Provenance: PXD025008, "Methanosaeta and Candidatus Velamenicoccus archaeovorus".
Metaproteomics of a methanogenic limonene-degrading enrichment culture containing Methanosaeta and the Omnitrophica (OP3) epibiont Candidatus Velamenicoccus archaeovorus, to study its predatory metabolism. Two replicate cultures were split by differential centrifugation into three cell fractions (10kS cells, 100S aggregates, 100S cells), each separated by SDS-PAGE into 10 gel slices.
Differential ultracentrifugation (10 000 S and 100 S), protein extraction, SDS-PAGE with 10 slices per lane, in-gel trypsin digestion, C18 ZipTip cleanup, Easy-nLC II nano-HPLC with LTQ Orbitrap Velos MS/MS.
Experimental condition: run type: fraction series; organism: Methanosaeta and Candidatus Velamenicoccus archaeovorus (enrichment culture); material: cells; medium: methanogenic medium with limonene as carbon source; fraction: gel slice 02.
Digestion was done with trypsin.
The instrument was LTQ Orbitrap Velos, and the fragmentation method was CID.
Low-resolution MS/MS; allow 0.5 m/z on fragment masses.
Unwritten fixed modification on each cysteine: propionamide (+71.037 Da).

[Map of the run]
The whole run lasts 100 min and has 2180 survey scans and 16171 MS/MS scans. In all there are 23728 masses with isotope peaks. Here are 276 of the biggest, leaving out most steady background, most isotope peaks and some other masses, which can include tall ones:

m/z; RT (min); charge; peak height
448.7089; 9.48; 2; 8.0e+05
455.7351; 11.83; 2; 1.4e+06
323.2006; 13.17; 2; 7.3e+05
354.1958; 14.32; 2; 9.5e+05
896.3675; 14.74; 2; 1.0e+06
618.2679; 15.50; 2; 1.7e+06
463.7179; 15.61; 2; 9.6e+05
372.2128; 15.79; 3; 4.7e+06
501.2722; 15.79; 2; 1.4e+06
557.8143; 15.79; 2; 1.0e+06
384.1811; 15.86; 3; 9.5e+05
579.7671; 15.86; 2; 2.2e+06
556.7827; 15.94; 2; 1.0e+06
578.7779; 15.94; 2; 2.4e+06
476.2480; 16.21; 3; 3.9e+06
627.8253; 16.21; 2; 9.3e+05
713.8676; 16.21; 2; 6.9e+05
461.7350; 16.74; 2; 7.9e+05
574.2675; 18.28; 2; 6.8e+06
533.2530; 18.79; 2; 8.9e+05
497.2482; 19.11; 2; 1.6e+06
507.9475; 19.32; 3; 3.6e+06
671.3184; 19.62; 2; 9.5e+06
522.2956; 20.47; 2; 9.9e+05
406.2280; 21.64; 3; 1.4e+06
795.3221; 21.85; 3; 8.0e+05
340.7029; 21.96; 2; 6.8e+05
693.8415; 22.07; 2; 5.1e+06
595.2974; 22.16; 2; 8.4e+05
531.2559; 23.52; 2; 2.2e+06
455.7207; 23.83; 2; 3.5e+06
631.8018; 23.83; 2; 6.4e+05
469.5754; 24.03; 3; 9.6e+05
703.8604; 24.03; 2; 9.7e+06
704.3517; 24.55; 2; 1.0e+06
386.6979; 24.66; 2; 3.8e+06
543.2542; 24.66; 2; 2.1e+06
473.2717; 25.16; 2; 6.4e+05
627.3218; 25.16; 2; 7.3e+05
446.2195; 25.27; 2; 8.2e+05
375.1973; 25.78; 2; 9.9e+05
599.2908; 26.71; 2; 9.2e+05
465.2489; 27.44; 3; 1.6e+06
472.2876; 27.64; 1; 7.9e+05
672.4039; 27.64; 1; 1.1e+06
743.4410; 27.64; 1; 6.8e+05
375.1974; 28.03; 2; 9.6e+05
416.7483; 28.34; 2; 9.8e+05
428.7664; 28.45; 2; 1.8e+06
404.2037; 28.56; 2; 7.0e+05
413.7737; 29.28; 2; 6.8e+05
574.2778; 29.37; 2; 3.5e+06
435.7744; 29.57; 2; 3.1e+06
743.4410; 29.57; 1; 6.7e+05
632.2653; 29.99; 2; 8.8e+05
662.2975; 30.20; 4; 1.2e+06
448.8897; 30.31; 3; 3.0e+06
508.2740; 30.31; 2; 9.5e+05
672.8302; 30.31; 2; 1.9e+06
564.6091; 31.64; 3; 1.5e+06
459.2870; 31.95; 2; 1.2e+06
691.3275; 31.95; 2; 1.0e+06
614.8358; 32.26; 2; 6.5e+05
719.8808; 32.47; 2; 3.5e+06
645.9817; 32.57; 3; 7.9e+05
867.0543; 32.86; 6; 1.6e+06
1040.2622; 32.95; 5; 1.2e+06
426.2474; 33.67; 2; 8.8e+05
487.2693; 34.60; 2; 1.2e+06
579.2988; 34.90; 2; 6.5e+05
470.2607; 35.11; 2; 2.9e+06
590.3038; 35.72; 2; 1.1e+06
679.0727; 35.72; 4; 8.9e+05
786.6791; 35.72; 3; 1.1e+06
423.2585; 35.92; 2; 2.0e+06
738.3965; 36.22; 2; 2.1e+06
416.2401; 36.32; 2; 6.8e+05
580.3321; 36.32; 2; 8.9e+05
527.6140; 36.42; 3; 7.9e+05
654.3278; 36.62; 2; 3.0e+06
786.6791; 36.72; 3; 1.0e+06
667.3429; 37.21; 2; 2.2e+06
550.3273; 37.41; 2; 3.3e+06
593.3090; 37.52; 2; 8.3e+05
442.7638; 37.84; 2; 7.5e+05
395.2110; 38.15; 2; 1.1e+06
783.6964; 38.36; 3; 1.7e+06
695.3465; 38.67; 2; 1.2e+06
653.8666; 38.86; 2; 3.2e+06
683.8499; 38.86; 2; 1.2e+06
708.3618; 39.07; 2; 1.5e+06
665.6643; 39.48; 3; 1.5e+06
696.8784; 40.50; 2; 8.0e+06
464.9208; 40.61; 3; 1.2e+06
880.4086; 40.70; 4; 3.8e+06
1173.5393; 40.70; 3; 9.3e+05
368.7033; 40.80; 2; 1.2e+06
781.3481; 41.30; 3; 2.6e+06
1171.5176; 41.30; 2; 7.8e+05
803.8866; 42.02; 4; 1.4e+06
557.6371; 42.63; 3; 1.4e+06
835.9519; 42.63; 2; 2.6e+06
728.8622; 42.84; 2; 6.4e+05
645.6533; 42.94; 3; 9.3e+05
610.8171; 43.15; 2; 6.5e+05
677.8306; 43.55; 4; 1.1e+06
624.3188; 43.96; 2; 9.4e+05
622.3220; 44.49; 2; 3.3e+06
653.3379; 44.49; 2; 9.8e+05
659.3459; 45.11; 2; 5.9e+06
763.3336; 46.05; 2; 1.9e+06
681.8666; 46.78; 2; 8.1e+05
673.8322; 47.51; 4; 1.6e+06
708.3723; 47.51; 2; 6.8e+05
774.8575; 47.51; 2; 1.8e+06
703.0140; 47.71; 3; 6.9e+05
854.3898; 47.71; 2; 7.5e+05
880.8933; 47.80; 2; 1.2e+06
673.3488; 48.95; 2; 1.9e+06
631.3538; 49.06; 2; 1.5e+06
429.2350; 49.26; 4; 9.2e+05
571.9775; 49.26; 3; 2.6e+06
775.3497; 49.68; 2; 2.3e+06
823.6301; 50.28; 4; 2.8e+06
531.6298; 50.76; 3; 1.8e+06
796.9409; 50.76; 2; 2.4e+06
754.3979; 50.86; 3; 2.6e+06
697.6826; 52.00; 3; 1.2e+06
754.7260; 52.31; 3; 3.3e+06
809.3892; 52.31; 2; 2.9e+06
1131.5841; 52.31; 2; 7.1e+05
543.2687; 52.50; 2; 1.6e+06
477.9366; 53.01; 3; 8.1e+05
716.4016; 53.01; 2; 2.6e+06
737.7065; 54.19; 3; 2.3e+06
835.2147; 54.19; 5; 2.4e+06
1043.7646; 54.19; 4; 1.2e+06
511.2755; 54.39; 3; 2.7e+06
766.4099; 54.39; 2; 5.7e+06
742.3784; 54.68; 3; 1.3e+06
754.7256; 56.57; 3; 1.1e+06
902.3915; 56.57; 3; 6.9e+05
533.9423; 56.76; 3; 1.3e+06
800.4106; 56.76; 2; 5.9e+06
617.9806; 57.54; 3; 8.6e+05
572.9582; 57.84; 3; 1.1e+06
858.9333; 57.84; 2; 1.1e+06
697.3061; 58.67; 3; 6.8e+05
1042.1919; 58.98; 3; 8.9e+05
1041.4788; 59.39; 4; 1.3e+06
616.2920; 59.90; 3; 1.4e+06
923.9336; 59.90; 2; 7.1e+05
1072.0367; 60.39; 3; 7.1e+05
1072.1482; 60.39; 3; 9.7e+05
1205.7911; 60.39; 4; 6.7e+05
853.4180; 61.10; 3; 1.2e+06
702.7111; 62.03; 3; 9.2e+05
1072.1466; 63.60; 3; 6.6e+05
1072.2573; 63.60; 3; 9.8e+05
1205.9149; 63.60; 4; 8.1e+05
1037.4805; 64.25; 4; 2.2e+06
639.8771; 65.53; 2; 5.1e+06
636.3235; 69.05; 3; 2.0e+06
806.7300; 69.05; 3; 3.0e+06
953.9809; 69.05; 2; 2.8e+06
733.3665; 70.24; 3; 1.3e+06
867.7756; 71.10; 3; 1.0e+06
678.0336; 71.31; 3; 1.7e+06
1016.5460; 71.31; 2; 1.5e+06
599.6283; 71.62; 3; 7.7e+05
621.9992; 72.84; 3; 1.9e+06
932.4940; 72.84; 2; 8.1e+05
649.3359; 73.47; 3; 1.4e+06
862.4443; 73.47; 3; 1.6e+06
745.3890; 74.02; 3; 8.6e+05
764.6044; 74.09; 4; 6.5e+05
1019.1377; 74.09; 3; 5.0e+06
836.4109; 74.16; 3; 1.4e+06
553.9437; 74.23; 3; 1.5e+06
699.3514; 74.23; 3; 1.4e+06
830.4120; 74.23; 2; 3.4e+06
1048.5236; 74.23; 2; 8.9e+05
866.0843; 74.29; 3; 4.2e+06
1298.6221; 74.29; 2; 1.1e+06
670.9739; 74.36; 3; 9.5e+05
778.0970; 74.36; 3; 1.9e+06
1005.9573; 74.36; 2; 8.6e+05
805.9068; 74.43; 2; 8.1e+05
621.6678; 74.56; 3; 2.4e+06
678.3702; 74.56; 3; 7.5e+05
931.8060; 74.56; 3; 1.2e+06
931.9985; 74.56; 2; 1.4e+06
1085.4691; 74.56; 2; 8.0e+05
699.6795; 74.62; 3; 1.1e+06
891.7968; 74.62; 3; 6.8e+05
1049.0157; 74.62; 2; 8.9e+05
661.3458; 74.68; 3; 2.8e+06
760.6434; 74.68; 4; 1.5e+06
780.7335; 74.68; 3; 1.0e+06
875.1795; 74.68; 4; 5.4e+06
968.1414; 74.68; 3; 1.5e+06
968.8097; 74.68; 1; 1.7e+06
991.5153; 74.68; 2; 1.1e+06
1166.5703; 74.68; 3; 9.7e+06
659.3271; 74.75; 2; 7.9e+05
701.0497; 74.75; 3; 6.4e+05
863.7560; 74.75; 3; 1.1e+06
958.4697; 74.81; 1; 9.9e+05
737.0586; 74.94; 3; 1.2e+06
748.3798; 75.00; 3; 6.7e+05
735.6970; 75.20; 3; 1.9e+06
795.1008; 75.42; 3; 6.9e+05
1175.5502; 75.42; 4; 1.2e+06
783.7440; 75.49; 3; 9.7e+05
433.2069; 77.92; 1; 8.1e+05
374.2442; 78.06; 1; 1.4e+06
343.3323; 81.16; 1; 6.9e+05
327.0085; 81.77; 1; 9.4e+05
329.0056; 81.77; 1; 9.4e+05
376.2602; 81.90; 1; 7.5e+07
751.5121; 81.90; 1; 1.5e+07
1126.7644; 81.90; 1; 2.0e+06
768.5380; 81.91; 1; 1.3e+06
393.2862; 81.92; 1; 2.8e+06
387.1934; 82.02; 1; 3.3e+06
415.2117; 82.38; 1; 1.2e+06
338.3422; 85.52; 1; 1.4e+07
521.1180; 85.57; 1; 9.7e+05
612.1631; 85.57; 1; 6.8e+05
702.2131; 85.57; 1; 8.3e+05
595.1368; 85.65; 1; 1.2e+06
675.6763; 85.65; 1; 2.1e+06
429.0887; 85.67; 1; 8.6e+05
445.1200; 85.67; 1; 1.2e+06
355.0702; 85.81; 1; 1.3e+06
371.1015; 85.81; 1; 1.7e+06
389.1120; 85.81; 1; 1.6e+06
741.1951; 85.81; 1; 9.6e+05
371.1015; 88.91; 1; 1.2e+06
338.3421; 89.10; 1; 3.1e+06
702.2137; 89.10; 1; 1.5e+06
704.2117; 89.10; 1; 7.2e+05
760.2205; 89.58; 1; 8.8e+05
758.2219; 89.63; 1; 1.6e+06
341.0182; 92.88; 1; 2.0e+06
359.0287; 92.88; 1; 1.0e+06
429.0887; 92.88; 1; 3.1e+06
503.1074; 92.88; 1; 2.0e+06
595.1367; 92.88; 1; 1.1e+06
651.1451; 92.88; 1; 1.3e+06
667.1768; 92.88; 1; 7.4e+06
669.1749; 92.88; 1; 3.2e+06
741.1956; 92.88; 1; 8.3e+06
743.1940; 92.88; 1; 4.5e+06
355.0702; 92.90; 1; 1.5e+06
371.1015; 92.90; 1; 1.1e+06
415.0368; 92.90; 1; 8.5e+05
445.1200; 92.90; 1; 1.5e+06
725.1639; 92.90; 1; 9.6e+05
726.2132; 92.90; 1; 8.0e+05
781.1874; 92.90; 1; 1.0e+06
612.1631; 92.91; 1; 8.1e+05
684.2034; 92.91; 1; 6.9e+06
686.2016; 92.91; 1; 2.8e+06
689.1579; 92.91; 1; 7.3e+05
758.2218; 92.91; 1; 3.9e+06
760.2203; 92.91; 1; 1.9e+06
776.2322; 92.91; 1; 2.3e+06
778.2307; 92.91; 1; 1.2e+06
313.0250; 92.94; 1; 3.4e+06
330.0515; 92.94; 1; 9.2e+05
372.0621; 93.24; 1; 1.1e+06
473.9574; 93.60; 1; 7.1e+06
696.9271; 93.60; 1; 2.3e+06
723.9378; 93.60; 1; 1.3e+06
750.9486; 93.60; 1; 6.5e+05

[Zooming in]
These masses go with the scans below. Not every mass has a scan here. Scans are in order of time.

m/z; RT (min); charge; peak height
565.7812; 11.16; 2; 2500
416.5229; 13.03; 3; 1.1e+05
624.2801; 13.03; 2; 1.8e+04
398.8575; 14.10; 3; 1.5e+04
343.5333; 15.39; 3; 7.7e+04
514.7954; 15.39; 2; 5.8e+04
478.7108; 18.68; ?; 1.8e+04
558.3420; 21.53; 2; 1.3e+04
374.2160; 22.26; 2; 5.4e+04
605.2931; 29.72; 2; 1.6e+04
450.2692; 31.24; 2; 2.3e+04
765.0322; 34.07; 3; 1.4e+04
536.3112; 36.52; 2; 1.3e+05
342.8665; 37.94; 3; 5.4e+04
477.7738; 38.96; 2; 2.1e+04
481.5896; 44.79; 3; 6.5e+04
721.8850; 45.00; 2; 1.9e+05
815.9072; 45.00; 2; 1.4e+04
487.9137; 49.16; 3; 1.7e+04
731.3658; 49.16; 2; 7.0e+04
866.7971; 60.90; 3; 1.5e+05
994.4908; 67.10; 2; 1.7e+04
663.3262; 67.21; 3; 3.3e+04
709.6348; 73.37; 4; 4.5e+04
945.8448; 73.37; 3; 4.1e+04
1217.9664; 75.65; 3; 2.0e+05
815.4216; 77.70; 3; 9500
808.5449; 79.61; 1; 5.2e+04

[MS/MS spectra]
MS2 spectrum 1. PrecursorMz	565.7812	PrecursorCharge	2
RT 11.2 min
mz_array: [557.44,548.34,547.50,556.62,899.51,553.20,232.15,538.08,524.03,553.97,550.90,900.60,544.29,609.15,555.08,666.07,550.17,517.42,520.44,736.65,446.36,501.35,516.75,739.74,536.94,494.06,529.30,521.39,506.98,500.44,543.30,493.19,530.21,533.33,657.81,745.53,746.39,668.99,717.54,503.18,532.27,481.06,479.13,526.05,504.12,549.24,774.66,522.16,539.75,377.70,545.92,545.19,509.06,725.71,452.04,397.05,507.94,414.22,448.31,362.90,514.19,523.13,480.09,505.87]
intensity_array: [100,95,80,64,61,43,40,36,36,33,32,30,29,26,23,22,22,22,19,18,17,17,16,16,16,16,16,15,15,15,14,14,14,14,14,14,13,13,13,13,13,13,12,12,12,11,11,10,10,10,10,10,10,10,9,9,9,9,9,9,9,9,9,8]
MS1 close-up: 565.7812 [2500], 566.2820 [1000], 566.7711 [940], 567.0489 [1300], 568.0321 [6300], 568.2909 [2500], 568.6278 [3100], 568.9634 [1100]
Assigned peaks: nothing assigned
Assignment: none found

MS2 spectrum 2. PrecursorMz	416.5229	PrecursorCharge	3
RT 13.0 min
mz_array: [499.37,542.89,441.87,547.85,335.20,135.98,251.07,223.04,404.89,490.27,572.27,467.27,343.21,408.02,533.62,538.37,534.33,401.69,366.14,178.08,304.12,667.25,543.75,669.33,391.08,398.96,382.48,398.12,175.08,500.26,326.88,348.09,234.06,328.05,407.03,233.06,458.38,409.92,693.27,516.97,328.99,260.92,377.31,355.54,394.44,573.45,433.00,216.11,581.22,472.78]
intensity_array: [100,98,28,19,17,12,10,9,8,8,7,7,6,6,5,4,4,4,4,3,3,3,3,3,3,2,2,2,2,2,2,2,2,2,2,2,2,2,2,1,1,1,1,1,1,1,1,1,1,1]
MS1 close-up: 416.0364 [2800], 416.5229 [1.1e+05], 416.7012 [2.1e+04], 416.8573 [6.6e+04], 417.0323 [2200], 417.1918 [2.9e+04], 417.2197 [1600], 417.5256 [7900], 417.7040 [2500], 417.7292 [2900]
Assigned peaks: 135.98 (Y immonium); 175.08 (y1); 223.04 (a2); 251.07 (b2); 304.12 (y2); 348.09 (b3-H2O); 366.14 (b3); 391.08 (b7²⁺); 398.12 (y6²⁺); 441.87 (y7²⁺); 467.27 (y3); 490.27 (y8-H2O²⁺); 499.37 (y8²⁺); 538.37 (y4); 542.89 (y9²⁺); 581.22 (b5); 667.25 (y5)
Assignment: YSDSKEAYER, very strong, 99%

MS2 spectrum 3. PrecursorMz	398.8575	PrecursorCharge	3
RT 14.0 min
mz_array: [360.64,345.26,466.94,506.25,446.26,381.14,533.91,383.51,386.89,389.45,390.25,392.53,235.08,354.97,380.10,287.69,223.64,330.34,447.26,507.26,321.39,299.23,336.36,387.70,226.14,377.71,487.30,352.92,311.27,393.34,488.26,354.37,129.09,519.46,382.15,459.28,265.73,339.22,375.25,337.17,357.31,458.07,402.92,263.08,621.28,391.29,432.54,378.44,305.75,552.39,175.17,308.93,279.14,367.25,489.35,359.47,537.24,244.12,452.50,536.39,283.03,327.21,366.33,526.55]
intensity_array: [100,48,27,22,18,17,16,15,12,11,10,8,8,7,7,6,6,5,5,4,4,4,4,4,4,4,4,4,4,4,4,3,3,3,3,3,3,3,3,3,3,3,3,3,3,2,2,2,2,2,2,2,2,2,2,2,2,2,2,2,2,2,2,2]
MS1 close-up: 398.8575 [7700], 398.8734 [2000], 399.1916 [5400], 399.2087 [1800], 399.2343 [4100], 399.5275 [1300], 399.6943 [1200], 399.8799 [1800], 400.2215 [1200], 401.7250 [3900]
Assigned peaks: 235.08 (a2); 263.08 (b2); 345.26 (y5²⁺); 360.64 (y8³⁺); 446.26 (y3); 447.26 (y3 13C); 466.94 (y7²⁺); 506.25 (b4); 507.26 (b4 13C); 621.28 (b5)
Assignment: DFKDDKPCR, strong, 85%

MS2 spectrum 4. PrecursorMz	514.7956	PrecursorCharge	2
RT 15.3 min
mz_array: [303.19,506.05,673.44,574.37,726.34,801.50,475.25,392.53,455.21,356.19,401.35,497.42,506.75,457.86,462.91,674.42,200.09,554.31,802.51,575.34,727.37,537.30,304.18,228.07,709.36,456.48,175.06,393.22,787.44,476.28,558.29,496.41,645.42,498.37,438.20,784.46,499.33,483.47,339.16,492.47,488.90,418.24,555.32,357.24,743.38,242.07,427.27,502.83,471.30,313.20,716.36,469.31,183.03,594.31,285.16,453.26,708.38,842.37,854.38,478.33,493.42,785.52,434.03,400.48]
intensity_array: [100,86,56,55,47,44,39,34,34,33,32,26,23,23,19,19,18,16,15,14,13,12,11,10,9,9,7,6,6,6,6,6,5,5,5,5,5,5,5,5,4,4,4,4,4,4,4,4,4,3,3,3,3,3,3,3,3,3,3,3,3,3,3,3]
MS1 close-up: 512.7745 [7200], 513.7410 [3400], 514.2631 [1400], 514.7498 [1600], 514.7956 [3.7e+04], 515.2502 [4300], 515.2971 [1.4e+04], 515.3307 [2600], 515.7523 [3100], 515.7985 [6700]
Assigned peaks: 175.06 (y1); 200.09 (a2); 228.07 (b2); 285.16 (y2-H2O); 303.19 (y2); 339.16 (b3-NH3); 356.19 (b3); 357.24 (b3 13C); 401.35 (y7²⁺); 418.24 (y3); 427.27 (a4); 438.20 (b4-NH3); 455.21 (b4); 457.86 (y8²⁺); 475.25 (y4); 476.28 (y4 13C); 506.05 (p-H2O²⁺); 506.75 (p-NH3²⁺); 537.30 (b5-NH3); 554.31 (b5); 555.32 (b5 13C); 574.37 (y5); 575.34 (y5 13C); 594.31 (b6-NH3); 673.44 (y6); 674.42 (y6 13C); 708.38 (b7-H2O); 709.36 (b7-NH3); 726.34 (b7); 727.37 (b7 13C); 784.46 (y7-NH3); 785.52 (y7-NH3 13C); 801.50 (y7); 802.51 (y7 13C); 854.38 (b8)
Assignment: NLQVVGDKR, very strong, 99%

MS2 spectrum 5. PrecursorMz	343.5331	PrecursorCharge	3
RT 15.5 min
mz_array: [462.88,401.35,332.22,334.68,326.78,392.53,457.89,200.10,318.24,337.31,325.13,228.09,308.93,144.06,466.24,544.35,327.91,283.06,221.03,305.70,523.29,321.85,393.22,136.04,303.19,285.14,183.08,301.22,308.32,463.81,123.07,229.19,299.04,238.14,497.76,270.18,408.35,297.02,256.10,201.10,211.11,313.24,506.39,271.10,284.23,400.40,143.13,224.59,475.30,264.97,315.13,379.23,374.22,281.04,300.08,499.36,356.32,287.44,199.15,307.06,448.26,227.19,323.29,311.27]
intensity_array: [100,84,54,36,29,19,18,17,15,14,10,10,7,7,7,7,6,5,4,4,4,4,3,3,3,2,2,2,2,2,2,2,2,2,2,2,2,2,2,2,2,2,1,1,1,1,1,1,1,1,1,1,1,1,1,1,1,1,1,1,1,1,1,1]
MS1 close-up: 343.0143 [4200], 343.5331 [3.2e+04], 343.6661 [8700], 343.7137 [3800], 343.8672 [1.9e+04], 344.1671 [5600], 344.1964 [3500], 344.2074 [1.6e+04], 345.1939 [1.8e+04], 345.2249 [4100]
Same neutral mass as scan 4, in a different charge state and at about the same time. Shared peaks include that scan's y2, y7²⁺ and y8²⁺.
Assigned peaks: 200.10 (a2); 228.09 (b2 or b4²⁺); 303.19 (y2); 337.31 (y6²⁺); 392.53 (y7-H2O²⁺ or y7-NH3²⁺); 401.35 (y7²⁺); 457.89 (y8²⁺)
Assignment: NLQVVGDKR, very strong, 98%

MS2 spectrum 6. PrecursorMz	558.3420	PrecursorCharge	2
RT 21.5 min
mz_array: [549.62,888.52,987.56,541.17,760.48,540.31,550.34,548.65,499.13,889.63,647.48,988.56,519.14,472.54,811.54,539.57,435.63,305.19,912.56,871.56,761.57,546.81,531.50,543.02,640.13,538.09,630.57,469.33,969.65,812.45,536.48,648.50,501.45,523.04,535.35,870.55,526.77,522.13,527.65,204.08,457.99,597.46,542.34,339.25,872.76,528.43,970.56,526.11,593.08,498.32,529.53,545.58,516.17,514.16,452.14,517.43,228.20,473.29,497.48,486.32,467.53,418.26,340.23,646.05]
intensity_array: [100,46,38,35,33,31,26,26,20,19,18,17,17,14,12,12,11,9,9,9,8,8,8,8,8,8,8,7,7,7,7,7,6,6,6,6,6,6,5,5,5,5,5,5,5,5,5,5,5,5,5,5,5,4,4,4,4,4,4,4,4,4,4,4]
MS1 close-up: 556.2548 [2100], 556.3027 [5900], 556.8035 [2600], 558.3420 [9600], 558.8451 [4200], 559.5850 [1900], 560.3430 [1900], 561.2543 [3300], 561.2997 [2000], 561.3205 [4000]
Assigned peaks: 204.08 (y2); 228.20 (b2); 305.19 (y3); 339.25 (b3-NH3); 418.26 (y4); 469.33 (b4); 549.62 (p-H2O²⁺); 597.46 (b5); 647.48 (y6); 648.50 (y6 13C); 760.48 (y7); 761.57 (y7 13C); 811.54 (b7); 812.45 (b7 13C); 870.55 (y8-H2O); 871.56 (y8-NH3); 888.52 (y8); 889.63 (y8 13C); 912.56 (b8); 987.56 (y9); 988.56 (y9 13C)
Assignment: KVQIQTLTGK, very strong, 99%

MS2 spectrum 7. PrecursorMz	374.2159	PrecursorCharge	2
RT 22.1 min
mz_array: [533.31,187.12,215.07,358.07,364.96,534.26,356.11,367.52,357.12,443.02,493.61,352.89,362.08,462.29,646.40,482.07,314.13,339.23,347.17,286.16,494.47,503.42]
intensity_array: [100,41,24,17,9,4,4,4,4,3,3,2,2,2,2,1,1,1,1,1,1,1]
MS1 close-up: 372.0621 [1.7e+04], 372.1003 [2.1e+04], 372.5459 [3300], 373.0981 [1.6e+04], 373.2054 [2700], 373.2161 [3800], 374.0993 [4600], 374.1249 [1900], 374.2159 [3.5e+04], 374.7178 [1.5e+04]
Assigned peaks: 187.12 (a2); 215.07 (b2); 286.16 (b3); 364.96 (p-H2O²⁺); 533.31 (y5); 534.26 (y5 13C)
Assignment: TIADSIK, very strong, 99%

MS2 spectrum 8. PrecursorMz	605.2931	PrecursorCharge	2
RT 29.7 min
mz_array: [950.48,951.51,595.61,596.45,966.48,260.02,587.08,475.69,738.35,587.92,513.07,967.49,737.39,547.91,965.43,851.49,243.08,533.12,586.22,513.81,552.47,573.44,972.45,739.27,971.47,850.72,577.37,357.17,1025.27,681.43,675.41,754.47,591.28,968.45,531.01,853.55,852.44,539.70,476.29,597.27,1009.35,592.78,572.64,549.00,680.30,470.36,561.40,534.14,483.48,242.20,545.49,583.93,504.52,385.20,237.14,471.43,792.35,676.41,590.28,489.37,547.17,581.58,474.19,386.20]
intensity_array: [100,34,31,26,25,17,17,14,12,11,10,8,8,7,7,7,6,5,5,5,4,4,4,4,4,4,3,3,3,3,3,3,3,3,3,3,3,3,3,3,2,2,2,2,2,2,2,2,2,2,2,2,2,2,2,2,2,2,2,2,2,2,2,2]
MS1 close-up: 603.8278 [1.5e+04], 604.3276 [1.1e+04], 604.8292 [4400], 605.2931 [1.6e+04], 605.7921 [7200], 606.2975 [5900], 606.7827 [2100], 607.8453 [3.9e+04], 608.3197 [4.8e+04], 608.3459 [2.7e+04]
Assigned peaks: nothing assigned
Assignment: unidentified

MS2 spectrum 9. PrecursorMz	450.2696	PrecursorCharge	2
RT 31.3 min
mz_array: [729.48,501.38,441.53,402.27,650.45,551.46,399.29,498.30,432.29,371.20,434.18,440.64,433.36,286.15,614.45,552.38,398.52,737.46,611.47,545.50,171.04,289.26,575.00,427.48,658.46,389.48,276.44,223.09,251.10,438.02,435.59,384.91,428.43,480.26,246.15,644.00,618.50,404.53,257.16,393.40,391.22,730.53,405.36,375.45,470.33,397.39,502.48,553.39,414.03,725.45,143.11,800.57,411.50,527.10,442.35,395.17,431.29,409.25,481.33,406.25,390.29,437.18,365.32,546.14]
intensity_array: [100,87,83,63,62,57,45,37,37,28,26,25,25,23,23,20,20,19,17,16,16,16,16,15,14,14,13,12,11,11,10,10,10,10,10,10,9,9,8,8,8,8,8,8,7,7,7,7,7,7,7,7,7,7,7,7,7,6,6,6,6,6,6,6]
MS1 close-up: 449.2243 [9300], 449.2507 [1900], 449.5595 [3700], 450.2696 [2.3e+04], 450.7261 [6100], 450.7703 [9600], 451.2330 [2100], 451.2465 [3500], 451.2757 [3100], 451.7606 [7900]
Assigned peaks: 143.11 (a2); 171.04 (b2); 286.15 (b3); 289.26 (y2); 365.32 (y6²⁺); 399.29 (b4); 402.27 (y3); 441.53 (p-H2O²⁺); 470.33 (a5); 480.26 (b5-H2O); 498.30 (b5); 501.38 (y4); 502.48 (y4 13C); 611.47 (b6); 614.45 (y5); 725.45 (b7); 729.48 (y6); 730.53 (y6 13C); 800.57 (y7)
Assignment: VADIVLNR, very strong, 99%

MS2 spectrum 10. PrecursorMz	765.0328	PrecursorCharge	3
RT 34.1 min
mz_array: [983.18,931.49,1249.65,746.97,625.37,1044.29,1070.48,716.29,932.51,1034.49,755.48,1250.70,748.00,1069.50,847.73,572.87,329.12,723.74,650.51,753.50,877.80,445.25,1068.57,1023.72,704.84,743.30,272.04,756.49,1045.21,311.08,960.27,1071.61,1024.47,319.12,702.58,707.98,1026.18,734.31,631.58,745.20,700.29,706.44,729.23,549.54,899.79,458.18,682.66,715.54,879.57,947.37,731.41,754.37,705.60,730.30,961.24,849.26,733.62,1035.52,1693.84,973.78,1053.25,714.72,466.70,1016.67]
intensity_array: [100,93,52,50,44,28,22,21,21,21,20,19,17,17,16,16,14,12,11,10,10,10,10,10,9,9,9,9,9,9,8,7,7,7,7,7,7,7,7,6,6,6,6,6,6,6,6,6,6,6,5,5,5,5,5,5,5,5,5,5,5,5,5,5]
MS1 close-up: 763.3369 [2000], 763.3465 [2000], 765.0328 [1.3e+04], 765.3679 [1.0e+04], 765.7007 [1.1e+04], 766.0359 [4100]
Assigned peaks: nothing assigned
Assignment: no reliable match

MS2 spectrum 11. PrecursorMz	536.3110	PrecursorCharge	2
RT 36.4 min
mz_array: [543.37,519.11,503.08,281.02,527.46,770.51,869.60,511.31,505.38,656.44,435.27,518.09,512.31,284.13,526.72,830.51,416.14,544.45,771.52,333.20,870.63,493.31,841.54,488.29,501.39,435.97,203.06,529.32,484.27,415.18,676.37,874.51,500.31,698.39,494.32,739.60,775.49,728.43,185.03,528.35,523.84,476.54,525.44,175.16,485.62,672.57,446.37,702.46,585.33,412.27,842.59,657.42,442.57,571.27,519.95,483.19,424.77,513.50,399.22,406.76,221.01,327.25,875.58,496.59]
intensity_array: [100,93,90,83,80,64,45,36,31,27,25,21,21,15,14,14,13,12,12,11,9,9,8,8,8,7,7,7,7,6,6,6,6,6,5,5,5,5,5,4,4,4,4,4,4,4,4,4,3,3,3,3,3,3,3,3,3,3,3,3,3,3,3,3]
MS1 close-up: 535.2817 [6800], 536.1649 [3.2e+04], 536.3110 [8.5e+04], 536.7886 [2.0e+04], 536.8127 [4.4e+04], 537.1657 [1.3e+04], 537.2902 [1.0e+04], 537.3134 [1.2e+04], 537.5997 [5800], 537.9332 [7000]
Assigned peaks: 185.03 (b2-H2O); 203.06 (b2); 284.13 (b3-H2O); 333.20 (y3); 399.22 (b4-NH3); 416.14 (b4); 435.27 (y8²⁺); 446.37 (y4); 511.31 (b5-H2O); 525.44 (y5-H2O); 527.46 (p-H2O²⁺); 529.32 (b5); 543.37 (y5); 544.45 (y5 13C); 656.44 (y6); 657.42 (y6 13C); 739.60 (b7); 770.51 (y7); 771.52 (y7 13C); 869.60 (y8); 870.63 (y8 13C)
Assignment: TTVNLPIGTR, very strong, 99%

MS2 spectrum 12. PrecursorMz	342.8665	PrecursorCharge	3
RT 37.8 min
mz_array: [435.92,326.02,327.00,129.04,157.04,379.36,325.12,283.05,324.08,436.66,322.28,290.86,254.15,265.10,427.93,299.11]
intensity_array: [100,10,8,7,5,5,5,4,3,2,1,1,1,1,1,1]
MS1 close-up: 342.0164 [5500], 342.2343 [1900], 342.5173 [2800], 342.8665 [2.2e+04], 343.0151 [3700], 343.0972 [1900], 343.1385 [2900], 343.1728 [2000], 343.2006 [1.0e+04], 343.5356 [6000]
Assigned peaks: nothing assigned
Assignment: none found

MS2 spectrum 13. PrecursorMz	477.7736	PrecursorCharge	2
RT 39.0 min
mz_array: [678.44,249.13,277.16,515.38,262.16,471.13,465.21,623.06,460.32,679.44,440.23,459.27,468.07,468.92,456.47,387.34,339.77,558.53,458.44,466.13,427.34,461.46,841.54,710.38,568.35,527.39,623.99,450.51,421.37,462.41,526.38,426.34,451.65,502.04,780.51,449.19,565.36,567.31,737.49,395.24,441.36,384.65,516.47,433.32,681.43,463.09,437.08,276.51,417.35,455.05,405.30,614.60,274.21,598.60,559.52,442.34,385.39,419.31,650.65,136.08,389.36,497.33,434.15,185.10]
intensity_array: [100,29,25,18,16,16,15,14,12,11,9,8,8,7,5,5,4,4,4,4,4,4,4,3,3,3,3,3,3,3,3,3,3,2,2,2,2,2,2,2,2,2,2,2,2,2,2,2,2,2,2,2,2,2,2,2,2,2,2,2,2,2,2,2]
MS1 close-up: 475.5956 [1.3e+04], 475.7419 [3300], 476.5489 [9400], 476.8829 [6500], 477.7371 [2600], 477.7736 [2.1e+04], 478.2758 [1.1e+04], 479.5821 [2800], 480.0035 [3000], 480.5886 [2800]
Assigned peaks: 249.13 (a2); 277.16 (b2); 339.77 (y6²⁺); 387.34 (y3); 421.37 (y7²⁺); 440.23 (b3); 458.44 (y4); 515.38 (y5); 516.47 (y5 13C); 568.35 (b5); 678.44 (y6); 679.44 (y6 13C); 780.51 (b7); 841.54 (y7)
Assignment: LYYGALVR, very strong, 99%

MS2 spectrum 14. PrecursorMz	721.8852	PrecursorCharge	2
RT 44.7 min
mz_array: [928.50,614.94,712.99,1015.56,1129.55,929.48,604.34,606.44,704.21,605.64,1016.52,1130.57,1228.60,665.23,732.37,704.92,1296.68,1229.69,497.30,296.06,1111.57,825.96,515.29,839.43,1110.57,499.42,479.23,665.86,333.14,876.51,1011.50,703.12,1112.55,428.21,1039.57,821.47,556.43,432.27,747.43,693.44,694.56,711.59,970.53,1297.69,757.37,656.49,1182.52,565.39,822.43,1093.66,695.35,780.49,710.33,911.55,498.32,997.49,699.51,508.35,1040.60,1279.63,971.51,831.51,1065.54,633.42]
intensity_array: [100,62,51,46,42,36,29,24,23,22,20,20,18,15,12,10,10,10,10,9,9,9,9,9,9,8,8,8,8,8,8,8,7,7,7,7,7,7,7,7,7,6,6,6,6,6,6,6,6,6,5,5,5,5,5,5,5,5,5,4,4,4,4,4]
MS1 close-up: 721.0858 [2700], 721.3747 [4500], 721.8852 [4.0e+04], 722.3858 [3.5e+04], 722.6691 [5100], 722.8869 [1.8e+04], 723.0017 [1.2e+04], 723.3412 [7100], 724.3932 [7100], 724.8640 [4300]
Assigned peaks: 296.06 (b3-H2O); 333.14 (y2); 428.21 (b4); 432.27 (y3); 497.30 (b5-H2O); 499.42 (y9-H2O²⁺); 508.35 (y9²⁺); 515.29 (b5); 565.39 (y10²⁺); 604.34 (y5); 614.94 (y11²⁺); 665.23 (y12²⁺); 693.44 (b7-H2O); 712.99 (p-H2O²⁺); 732.37 (y6); 821.47 (b8-H2O); 831.51 (y7); 839.43 (b8); 911.55 (y8-NH3); 928.50 (y8); 929.48 (y8 13C); 997.49 (y9-H2O); 1011.50 (b10); 1015.56 (y9); 1016.52 (y9 13C); 1093.66 (b11-NH3); 1110.57 (b11); 1111.57 (y10-H2O); 1129.55 (y10); 1130.57 (y10 13C); 1228.60 (y11); 1229.69 (y11 13C); 1279.63 (b12-NH3); 1296.68 (b12); 1297.69 (b12 13C)
Assignment: ITVNSPVQGDVWK, very strong, 99%

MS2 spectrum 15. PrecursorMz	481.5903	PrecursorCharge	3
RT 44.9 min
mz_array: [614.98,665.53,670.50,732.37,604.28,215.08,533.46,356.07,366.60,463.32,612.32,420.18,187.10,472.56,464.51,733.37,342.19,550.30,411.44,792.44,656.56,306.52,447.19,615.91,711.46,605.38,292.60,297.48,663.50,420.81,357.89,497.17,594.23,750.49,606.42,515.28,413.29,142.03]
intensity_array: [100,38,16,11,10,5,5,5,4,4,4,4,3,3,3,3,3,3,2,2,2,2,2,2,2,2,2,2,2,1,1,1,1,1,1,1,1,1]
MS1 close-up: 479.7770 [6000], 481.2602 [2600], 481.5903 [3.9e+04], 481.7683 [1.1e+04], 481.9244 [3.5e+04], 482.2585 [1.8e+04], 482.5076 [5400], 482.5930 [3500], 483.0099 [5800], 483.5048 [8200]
The same neutral mass as scan 14, in a different charge state and at about the same time. Shared peaks include that scan's y5, y6, y11²⁺ and y12²⁺.
Assigned peaks: 187.10 (a2); 215.08 (b2); 366.60 (y6²⁺); 420.18 (b8²⁺); 604.28 (y5); 605.38 (y5 13C); 612.32 (b6); 614.98 (y11²⁺); 665.53 (y12²⁺); 732.37 (y6); 733.37 (y6 13C)
Assignment: ITVNSPVQGDVWK, very strong, 99%

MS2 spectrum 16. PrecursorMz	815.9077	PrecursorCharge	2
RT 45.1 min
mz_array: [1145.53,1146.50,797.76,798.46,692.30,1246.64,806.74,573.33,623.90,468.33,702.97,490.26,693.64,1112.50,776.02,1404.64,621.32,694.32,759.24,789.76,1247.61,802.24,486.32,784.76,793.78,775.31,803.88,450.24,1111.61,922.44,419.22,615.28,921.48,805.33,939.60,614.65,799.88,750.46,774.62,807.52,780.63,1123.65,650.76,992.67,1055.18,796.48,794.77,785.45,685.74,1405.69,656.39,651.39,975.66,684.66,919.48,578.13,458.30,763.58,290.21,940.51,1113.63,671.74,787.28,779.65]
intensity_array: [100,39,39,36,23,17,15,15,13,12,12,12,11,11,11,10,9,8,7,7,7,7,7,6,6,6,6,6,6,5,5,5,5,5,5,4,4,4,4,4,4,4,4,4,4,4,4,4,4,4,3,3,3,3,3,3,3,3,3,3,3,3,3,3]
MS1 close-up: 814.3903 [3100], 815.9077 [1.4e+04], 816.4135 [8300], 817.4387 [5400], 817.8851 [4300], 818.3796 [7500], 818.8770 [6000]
Assigned peaks: 290.21 (y2); 419.22 (y3); 458.30 (a5); 468.33 (b5-H2O); 486.32 (b5); 490.26 (y4); 573.33 (y10²⁺); 621.32 (y5); 623.90 (y11²⁺); 692.30 (y6); 702.97 (y13²⁺); 798.46 (a8); 805.33 (y7); 806.74 (p-H2O²⁺); 919.48 (y8); 921.48 (b9-H2O); 922.44 (b9-NH3); 939.60 (b9); 940.51 (b9 13C); 992.67 (b10-H2O); 1123.65 (b11-H2O); 1145.53 (y10); 1146.50 (y10 13C); 1246.64 (y11); 1247.61 (y11 13C); 1404.64 (y13); 1405.69 (y13 13C)
Assignment: ILGTTPENIAMAEDR, very strong, 99%

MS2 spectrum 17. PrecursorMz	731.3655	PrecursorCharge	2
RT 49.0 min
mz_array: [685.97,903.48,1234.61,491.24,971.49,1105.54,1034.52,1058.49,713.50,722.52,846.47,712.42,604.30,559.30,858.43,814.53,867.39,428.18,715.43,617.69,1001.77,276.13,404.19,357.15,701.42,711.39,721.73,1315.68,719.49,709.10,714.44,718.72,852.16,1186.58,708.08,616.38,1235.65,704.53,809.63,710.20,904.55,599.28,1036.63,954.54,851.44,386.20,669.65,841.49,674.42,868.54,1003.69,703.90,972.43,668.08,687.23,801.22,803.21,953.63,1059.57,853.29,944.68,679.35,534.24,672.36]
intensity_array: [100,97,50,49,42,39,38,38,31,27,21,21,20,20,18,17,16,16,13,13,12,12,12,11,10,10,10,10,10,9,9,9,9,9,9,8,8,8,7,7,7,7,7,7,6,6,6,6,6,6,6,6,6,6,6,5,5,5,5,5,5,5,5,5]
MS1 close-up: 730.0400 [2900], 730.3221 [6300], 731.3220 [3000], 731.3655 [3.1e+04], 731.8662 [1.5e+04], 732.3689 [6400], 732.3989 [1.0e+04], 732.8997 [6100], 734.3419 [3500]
Assigned peaks: 276.13 (y2); 357.15 (b3); 386.20 (y3-H2O); 404.19 (y3); 428.18 (b4); 491.24 (y4); 559.30 (b5); 599.28 (b6-NH3); 604.30 (y5); 616.38 (b6); 674.42 (y12²⁺); 711.39 (b7-H2O); 712.42 (b7-NH3); 715.43 (y6-H2O); 722.52 (p-H2O²⁺); 841.49 (b8-NH3); 846.47 (y7); 858.43 (b8); 903.48 (y8); 904.55 (y8 13C); 954.54 (b9-NH3); 971.49 (b9); 972.43 (b9 13C); 1034.52 (y9); 1058.49 (b10); 1059.57 (b10 13C); 1105.54 (y10); 1186.58 (b11); 1234.61 (y11); 1235.65 (y11 13C); 1315.68 (b12)
Assignment: NIEAMGLEISQEK, very strong, 99%

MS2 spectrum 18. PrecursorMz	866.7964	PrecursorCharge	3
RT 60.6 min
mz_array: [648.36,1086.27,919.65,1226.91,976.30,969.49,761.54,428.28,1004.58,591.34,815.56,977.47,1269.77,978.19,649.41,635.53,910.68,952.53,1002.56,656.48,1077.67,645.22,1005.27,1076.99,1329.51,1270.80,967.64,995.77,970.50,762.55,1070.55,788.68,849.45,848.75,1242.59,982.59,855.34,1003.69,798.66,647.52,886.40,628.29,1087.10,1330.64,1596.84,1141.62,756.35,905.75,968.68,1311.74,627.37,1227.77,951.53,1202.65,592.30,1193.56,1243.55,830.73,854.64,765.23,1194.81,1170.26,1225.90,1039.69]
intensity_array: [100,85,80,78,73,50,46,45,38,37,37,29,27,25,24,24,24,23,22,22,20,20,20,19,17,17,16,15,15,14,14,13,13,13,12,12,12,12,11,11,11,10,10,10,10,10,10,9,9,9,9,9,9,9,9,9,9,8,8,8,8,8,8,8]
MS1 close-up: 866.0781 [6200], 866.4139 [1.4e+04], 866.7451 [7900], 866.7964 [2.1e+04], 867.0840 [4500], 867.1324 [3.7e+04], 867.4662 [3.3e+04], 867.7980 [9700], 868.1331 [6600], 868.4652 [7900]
Assigned peaks: 428.28 (y4); 591.34 (y5); 592.30 (y5 13C); 628.29 (b6-NH3); 635.53 (y12²⁺); 645.22 (b6); 648.36 (y6); 649.41 (y6 13C); 656.48 (b13-H2O²⁺); 761.54 (y7); 762.55 (y7 13C); 765.23 (y15²⁺); 815.56 (y16²⁺); 910.68 (b18-H2O²⁺); 919.65 (b18²⁺); 951.53 (b9-H2O); 969.49 (b9); 970.50 (b9 13C); 976.30 (b19²⁺); 1002.56 (y9); 1003.69 (y9 13C); 1004.58 (b20²⁺); 1070.55 (b10); 1076.99 (b21-H2O²⁺); 1086.27 (b21²⁺); 1141.62 (b11); 1170.26 (b23²⁺); 1226.91 (b24²⁺); 1242.59 (b12); 1243.55 (b12 13C); 1269.77 (y12); 1270.80 (y12 13C); 1329.51 (b13); 1330.64 (b13 13C); 1596.84 (b16)
Assignment: ITDNSNPQVTATSPAVQILGYPAIK, very strong, 99%

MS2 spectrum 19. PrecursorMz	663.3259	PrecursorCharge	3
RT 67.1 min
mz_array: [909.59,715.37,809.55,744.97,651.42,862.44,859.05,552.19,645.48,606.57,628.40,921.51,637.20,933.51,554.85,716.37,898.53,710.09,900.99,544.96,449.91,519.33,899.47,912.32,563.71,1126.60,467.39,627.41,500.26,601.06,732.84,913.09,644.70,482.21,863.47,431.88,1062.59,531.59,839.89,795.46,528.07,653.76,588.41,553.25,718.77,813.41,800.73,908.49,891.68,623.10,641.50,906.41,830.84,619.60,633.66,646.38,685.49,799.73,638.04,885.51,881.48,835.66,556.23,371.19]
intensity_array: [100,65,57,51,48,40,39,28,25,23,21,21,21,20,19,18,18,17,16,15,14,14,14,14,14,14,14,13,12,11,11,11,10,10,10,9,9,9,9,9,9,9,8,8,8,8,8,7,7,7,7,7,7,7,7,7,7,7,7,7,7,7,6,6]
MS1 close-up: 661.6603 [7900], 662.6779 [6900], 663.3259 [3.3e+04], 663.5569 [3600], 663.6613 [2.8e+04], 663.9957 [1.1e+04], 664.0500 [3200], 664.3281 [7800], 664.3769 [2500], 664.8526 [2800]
Assigned peaks: 371.19 (b4); 431.88 (y6²⁺); 467.39 (y7²⁺); 482.21 (b5-H2O); 500.26 (b5); 519.33 (b10-H2O²⁺); 552.19 (y4); 553.25 (y4 13C); 554.85 (b11-H2O²⁺); 563.71 (b11²⁺); 588.41 (y9²⁺); 628.40 (b12-H2O²⁺); 637.20 (b12²⁺); 710.09 (b13-H2O²⁺); 715.37 (y5); 716.37 (y5 13C); 718.77 (b13²⁺); 744.97 (y12²⁺); 809.55 (y13²⁺); 813.41 (b8); 830.84 (b15-H2O²⁺); 839.89 (b15²⁺); 859.05 (y14²⁺); 862.44 (y6); 863.47 (y6 13C); 908.49 (b9-H2O); 909.59 (y15²⁺); 921.51 (b16²⁺); 933.51 (y7); 1062.59 (y8); 1126.60 (b11)
Assignment: GITVEPSEIEAFYNQYK, very strong, 99%

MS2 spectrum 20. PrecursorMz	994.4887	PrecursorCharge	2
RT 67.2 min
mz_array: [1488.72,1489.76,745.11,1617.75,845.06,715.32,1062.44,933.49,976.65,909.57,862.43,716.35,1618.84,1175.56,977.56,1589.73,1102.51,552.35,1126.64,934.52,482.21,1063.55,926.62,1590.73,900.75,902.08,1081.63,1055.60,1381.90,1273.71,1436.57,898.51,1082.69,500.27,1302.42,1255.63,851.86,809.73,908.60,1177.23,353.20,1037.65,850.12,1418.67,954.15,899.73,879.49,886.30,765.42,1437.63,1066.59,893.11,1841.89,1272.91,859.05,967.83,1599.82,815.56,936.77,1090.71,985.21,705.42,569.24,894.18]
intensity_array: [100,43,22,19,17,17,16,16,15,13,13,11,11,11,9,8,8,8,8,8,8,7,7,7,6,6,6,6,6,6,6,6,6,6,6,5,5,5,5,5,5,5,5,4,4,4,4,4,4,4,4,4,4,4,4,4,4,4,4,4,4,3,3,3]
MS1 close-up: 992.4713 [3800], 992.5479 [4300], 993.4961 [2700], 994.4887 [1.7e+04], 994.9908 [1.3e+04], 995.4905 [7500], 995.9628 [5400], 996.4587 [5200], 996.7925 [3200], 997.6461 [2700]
The same neutral mass as scan 19, in a different charge state and at about the same time. Shared peaks include that scan's y4, y5, y6, y7, y8, y12²⁺, y14²⁺ and y15²⁺.
Assigned peaks: 353.20 (b4-H2O); 482.21 (b5-H2O); 500.27 (b5); 552.35 (y4); 715.32 (y5); 745.11 (y12²⁺); 859.05 (y14²⁺); 862.43 (y6); 898.51 (a9); 908.60 (b9-H2O); 909.57 (y15²⁺); 926.62 (b9); 933.49 (y7); 934.52 (y7 13C); 1037.65 (b10-H2O); 1055.60 (b10); 1062.44 (y8); 1063.55 (y8 13C); 1126.64 (b11); 1175.56 (y9); 1255.63 (b12-H2O); 1273.71 (b12); 1418.67 (b13-H2O); 1436.57 (b13); 1437.63 (b13 13C); 1488.72 (y12); 1489.76 (y12 13C); 1599.82 (y13-H2O); 1617.75 (y13); 1618.84 (y13 13C); 1841.89 (b16)
Assignment: GITVEPSEIEAFYNQYK, very strong, 99%

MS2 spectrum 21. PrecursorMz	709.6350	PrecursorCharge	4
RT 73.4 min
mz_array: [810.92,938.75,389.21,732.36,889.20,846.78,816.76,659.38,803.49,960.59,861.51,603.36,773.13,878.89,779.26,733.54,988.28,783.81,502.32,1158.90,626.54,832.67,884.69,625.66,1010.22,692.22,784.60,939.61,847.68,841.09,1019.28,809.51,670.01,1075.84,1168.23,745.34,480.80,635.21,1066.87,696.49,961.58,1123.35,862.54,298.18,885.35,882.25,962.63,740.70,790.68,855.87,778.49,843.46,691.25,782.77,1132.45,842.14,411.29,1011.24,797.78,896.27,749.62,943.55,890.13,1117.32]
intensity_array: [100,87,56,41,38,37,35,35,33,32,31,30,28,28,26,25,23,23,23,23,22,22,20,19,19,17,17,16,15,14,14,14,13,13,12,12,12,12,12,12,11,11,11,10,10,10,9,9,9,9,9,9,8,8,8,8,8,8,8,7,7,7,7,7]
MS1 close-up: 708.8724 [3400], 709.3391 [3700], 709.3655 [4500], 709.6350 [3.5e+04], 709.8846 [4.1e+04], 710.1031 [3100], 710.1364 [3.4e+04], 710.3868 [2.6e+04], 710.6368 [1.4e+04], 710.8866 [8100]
Assigned peaks: 298.18 (b3); 389.21 (y3); 411.29 (b4); 480.80 (y8²⁺); 502.32 (y4); 603.36 (y5); 670.01 (b12²⁺); 696.49 (b7); 732.36 (y6); 733.54 (y6 13C); 749.62 (y13²⁺); 832.67 (b15²⁺); 843.46 (y7-H2O); 846.78 (y22³⁺); 861.51 (y7); 862.54 (y7 13C); 889.20 (b16²⁺); 938.75 (b17²⁺); 943.55 (y8-NH3); 960.59 (y8); 961.58 (y8 13C); 988.28 (b18²⁺); 1117.32 (b20²⁺)
Assignment: AILIDVACDPQKIDPLVVEETLNQK, very strong, 99%

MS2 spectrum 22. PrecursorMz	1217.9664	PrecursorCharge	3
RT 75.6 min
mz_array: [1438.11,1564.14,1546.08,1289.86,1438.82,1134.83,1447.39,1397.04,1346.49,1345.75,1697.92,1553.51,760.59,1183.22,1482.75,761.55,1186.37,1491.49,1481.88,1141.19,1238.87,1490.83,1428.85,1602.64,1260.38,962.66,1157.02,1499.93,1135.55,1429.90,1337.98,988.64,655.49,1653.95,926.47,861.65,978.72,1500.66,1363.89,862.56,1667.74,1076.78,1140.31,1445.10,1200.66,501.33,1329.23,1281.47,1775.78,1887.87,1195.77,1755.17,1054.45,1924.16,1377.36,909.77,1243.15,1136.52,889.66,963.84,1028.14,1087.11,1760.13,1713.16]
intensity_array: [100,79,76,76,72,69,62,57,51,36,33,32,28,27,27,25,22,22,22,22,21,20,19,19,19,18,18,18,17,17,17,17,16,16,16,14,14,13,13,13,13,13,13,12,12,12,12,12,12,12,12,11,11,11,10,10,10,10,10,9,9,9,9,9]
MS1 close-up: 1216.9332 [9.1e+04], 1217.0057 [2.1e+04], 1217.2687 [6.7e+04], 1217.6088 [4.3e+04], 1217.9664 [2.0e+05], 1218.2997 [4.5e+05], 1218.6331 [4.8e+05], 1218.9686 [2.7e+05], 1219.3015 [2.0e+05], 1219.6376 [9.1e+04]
Assigned peaks: 655.49 (b6); 760.59 (y7); 861.65 (y8); 962.66 (y9); 963.84 (y9 13C); 978.72 (b9); 1134.83 (b11); 1186.37 (y21²⁺); 1289.86 (y12); 1337.98 (y24²⁺); 1345.75 (b24²⁺); 1438.11 (b26-H2O²⁺); 1445.10 (b13); 1546.08 (b28²⁺)
Assignment: TNPTIQPILGVFYDNNLVDFTDVITTPTNTSIK, strong, 90%

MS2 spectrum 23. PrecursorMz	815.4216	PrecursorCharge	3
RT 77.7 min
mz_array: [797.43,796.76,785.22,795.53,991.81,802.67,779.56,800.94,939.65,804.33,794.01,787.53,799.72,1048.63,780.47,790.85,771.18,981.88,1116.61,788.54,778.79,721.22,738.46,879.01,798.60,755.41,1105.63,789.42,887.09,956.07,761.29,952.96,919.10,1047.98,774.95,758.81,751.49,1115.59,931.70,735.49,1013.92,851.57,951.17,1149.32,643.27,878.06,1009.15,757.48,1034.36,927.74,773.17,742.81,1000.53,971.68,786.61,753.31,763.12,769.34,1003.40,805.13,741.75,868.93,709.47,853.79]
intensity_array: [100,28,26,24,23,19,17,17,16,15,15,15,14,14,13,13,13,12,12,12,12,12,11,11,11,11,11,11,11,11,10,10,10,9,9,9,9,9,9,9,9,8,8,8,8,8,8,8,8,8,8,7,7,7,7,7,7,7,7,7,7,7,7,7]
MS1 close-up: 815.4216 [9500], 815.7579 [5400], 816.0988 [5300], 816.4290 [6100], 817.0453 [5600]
Assigned peaks: 738.46 (y6); 1115.59 (y9); 1149.32 (y19²⁺)
Assignment: FSPIEDVWLQ[Deamidated]LDYVYLLMAK, weak, 40%; else FSPIEDVWLQLDYVYLLMAK selected as M+1, very weak, 5%
Deamidation and a 13C precursor both add about 1 Da.

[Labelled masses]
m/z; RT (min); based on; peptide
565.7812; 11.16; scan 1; unknown
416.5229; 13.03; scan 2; YSDSKEAYER
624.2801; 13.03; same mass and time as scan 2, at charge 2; YSDSKEAYER
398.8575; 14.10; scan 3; DFKDDKPCR
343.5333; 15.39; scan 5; NLQVVGDKR
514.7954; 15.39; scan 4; NLQVVGDKR
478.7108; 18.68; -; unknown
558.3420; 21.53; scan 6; KVQIQTLTGK
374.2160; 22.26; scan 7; TIADSIK
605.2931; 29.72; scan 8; unknown
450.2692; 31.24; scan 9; VADIVLNR
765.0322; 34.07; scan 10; unknown
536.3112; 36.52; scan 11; TTVNLPIGTR
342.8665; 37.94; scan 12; unknown
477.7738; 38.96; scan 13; LYYGALVR
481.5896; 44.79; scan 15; ITVNSPVQGDVWK
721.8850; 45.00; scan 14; ITVNSPVQGDVWK
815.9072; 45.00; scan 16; ILGTTPENIAMAEDR
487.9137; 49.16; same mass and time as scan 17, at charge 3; NIEAMGLEISQEK
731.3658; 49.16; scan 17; NIEAMGLEISQEK
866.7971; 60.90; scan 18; ITDNSNPQVTATSPAVQILGYPAIK
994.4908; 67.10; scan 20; GITVEPSEIEAFYNQYK
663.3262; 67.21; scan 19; GITVEPSEIEAFYNQYK
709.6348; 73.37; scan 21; AILIDVACDPQKIDPLVVEETLNQK
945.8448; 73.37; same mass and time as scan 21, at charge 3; AILIDVACDPQKIDPLVVEETLNQK
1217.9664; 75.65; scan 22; TNPTIQPILGVFYDNNLVDFTDVITTPTNTSIK
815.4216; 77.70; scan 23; FSPIEDVWLQ[Deamidated]LDYVYLLMAK (only a guess)
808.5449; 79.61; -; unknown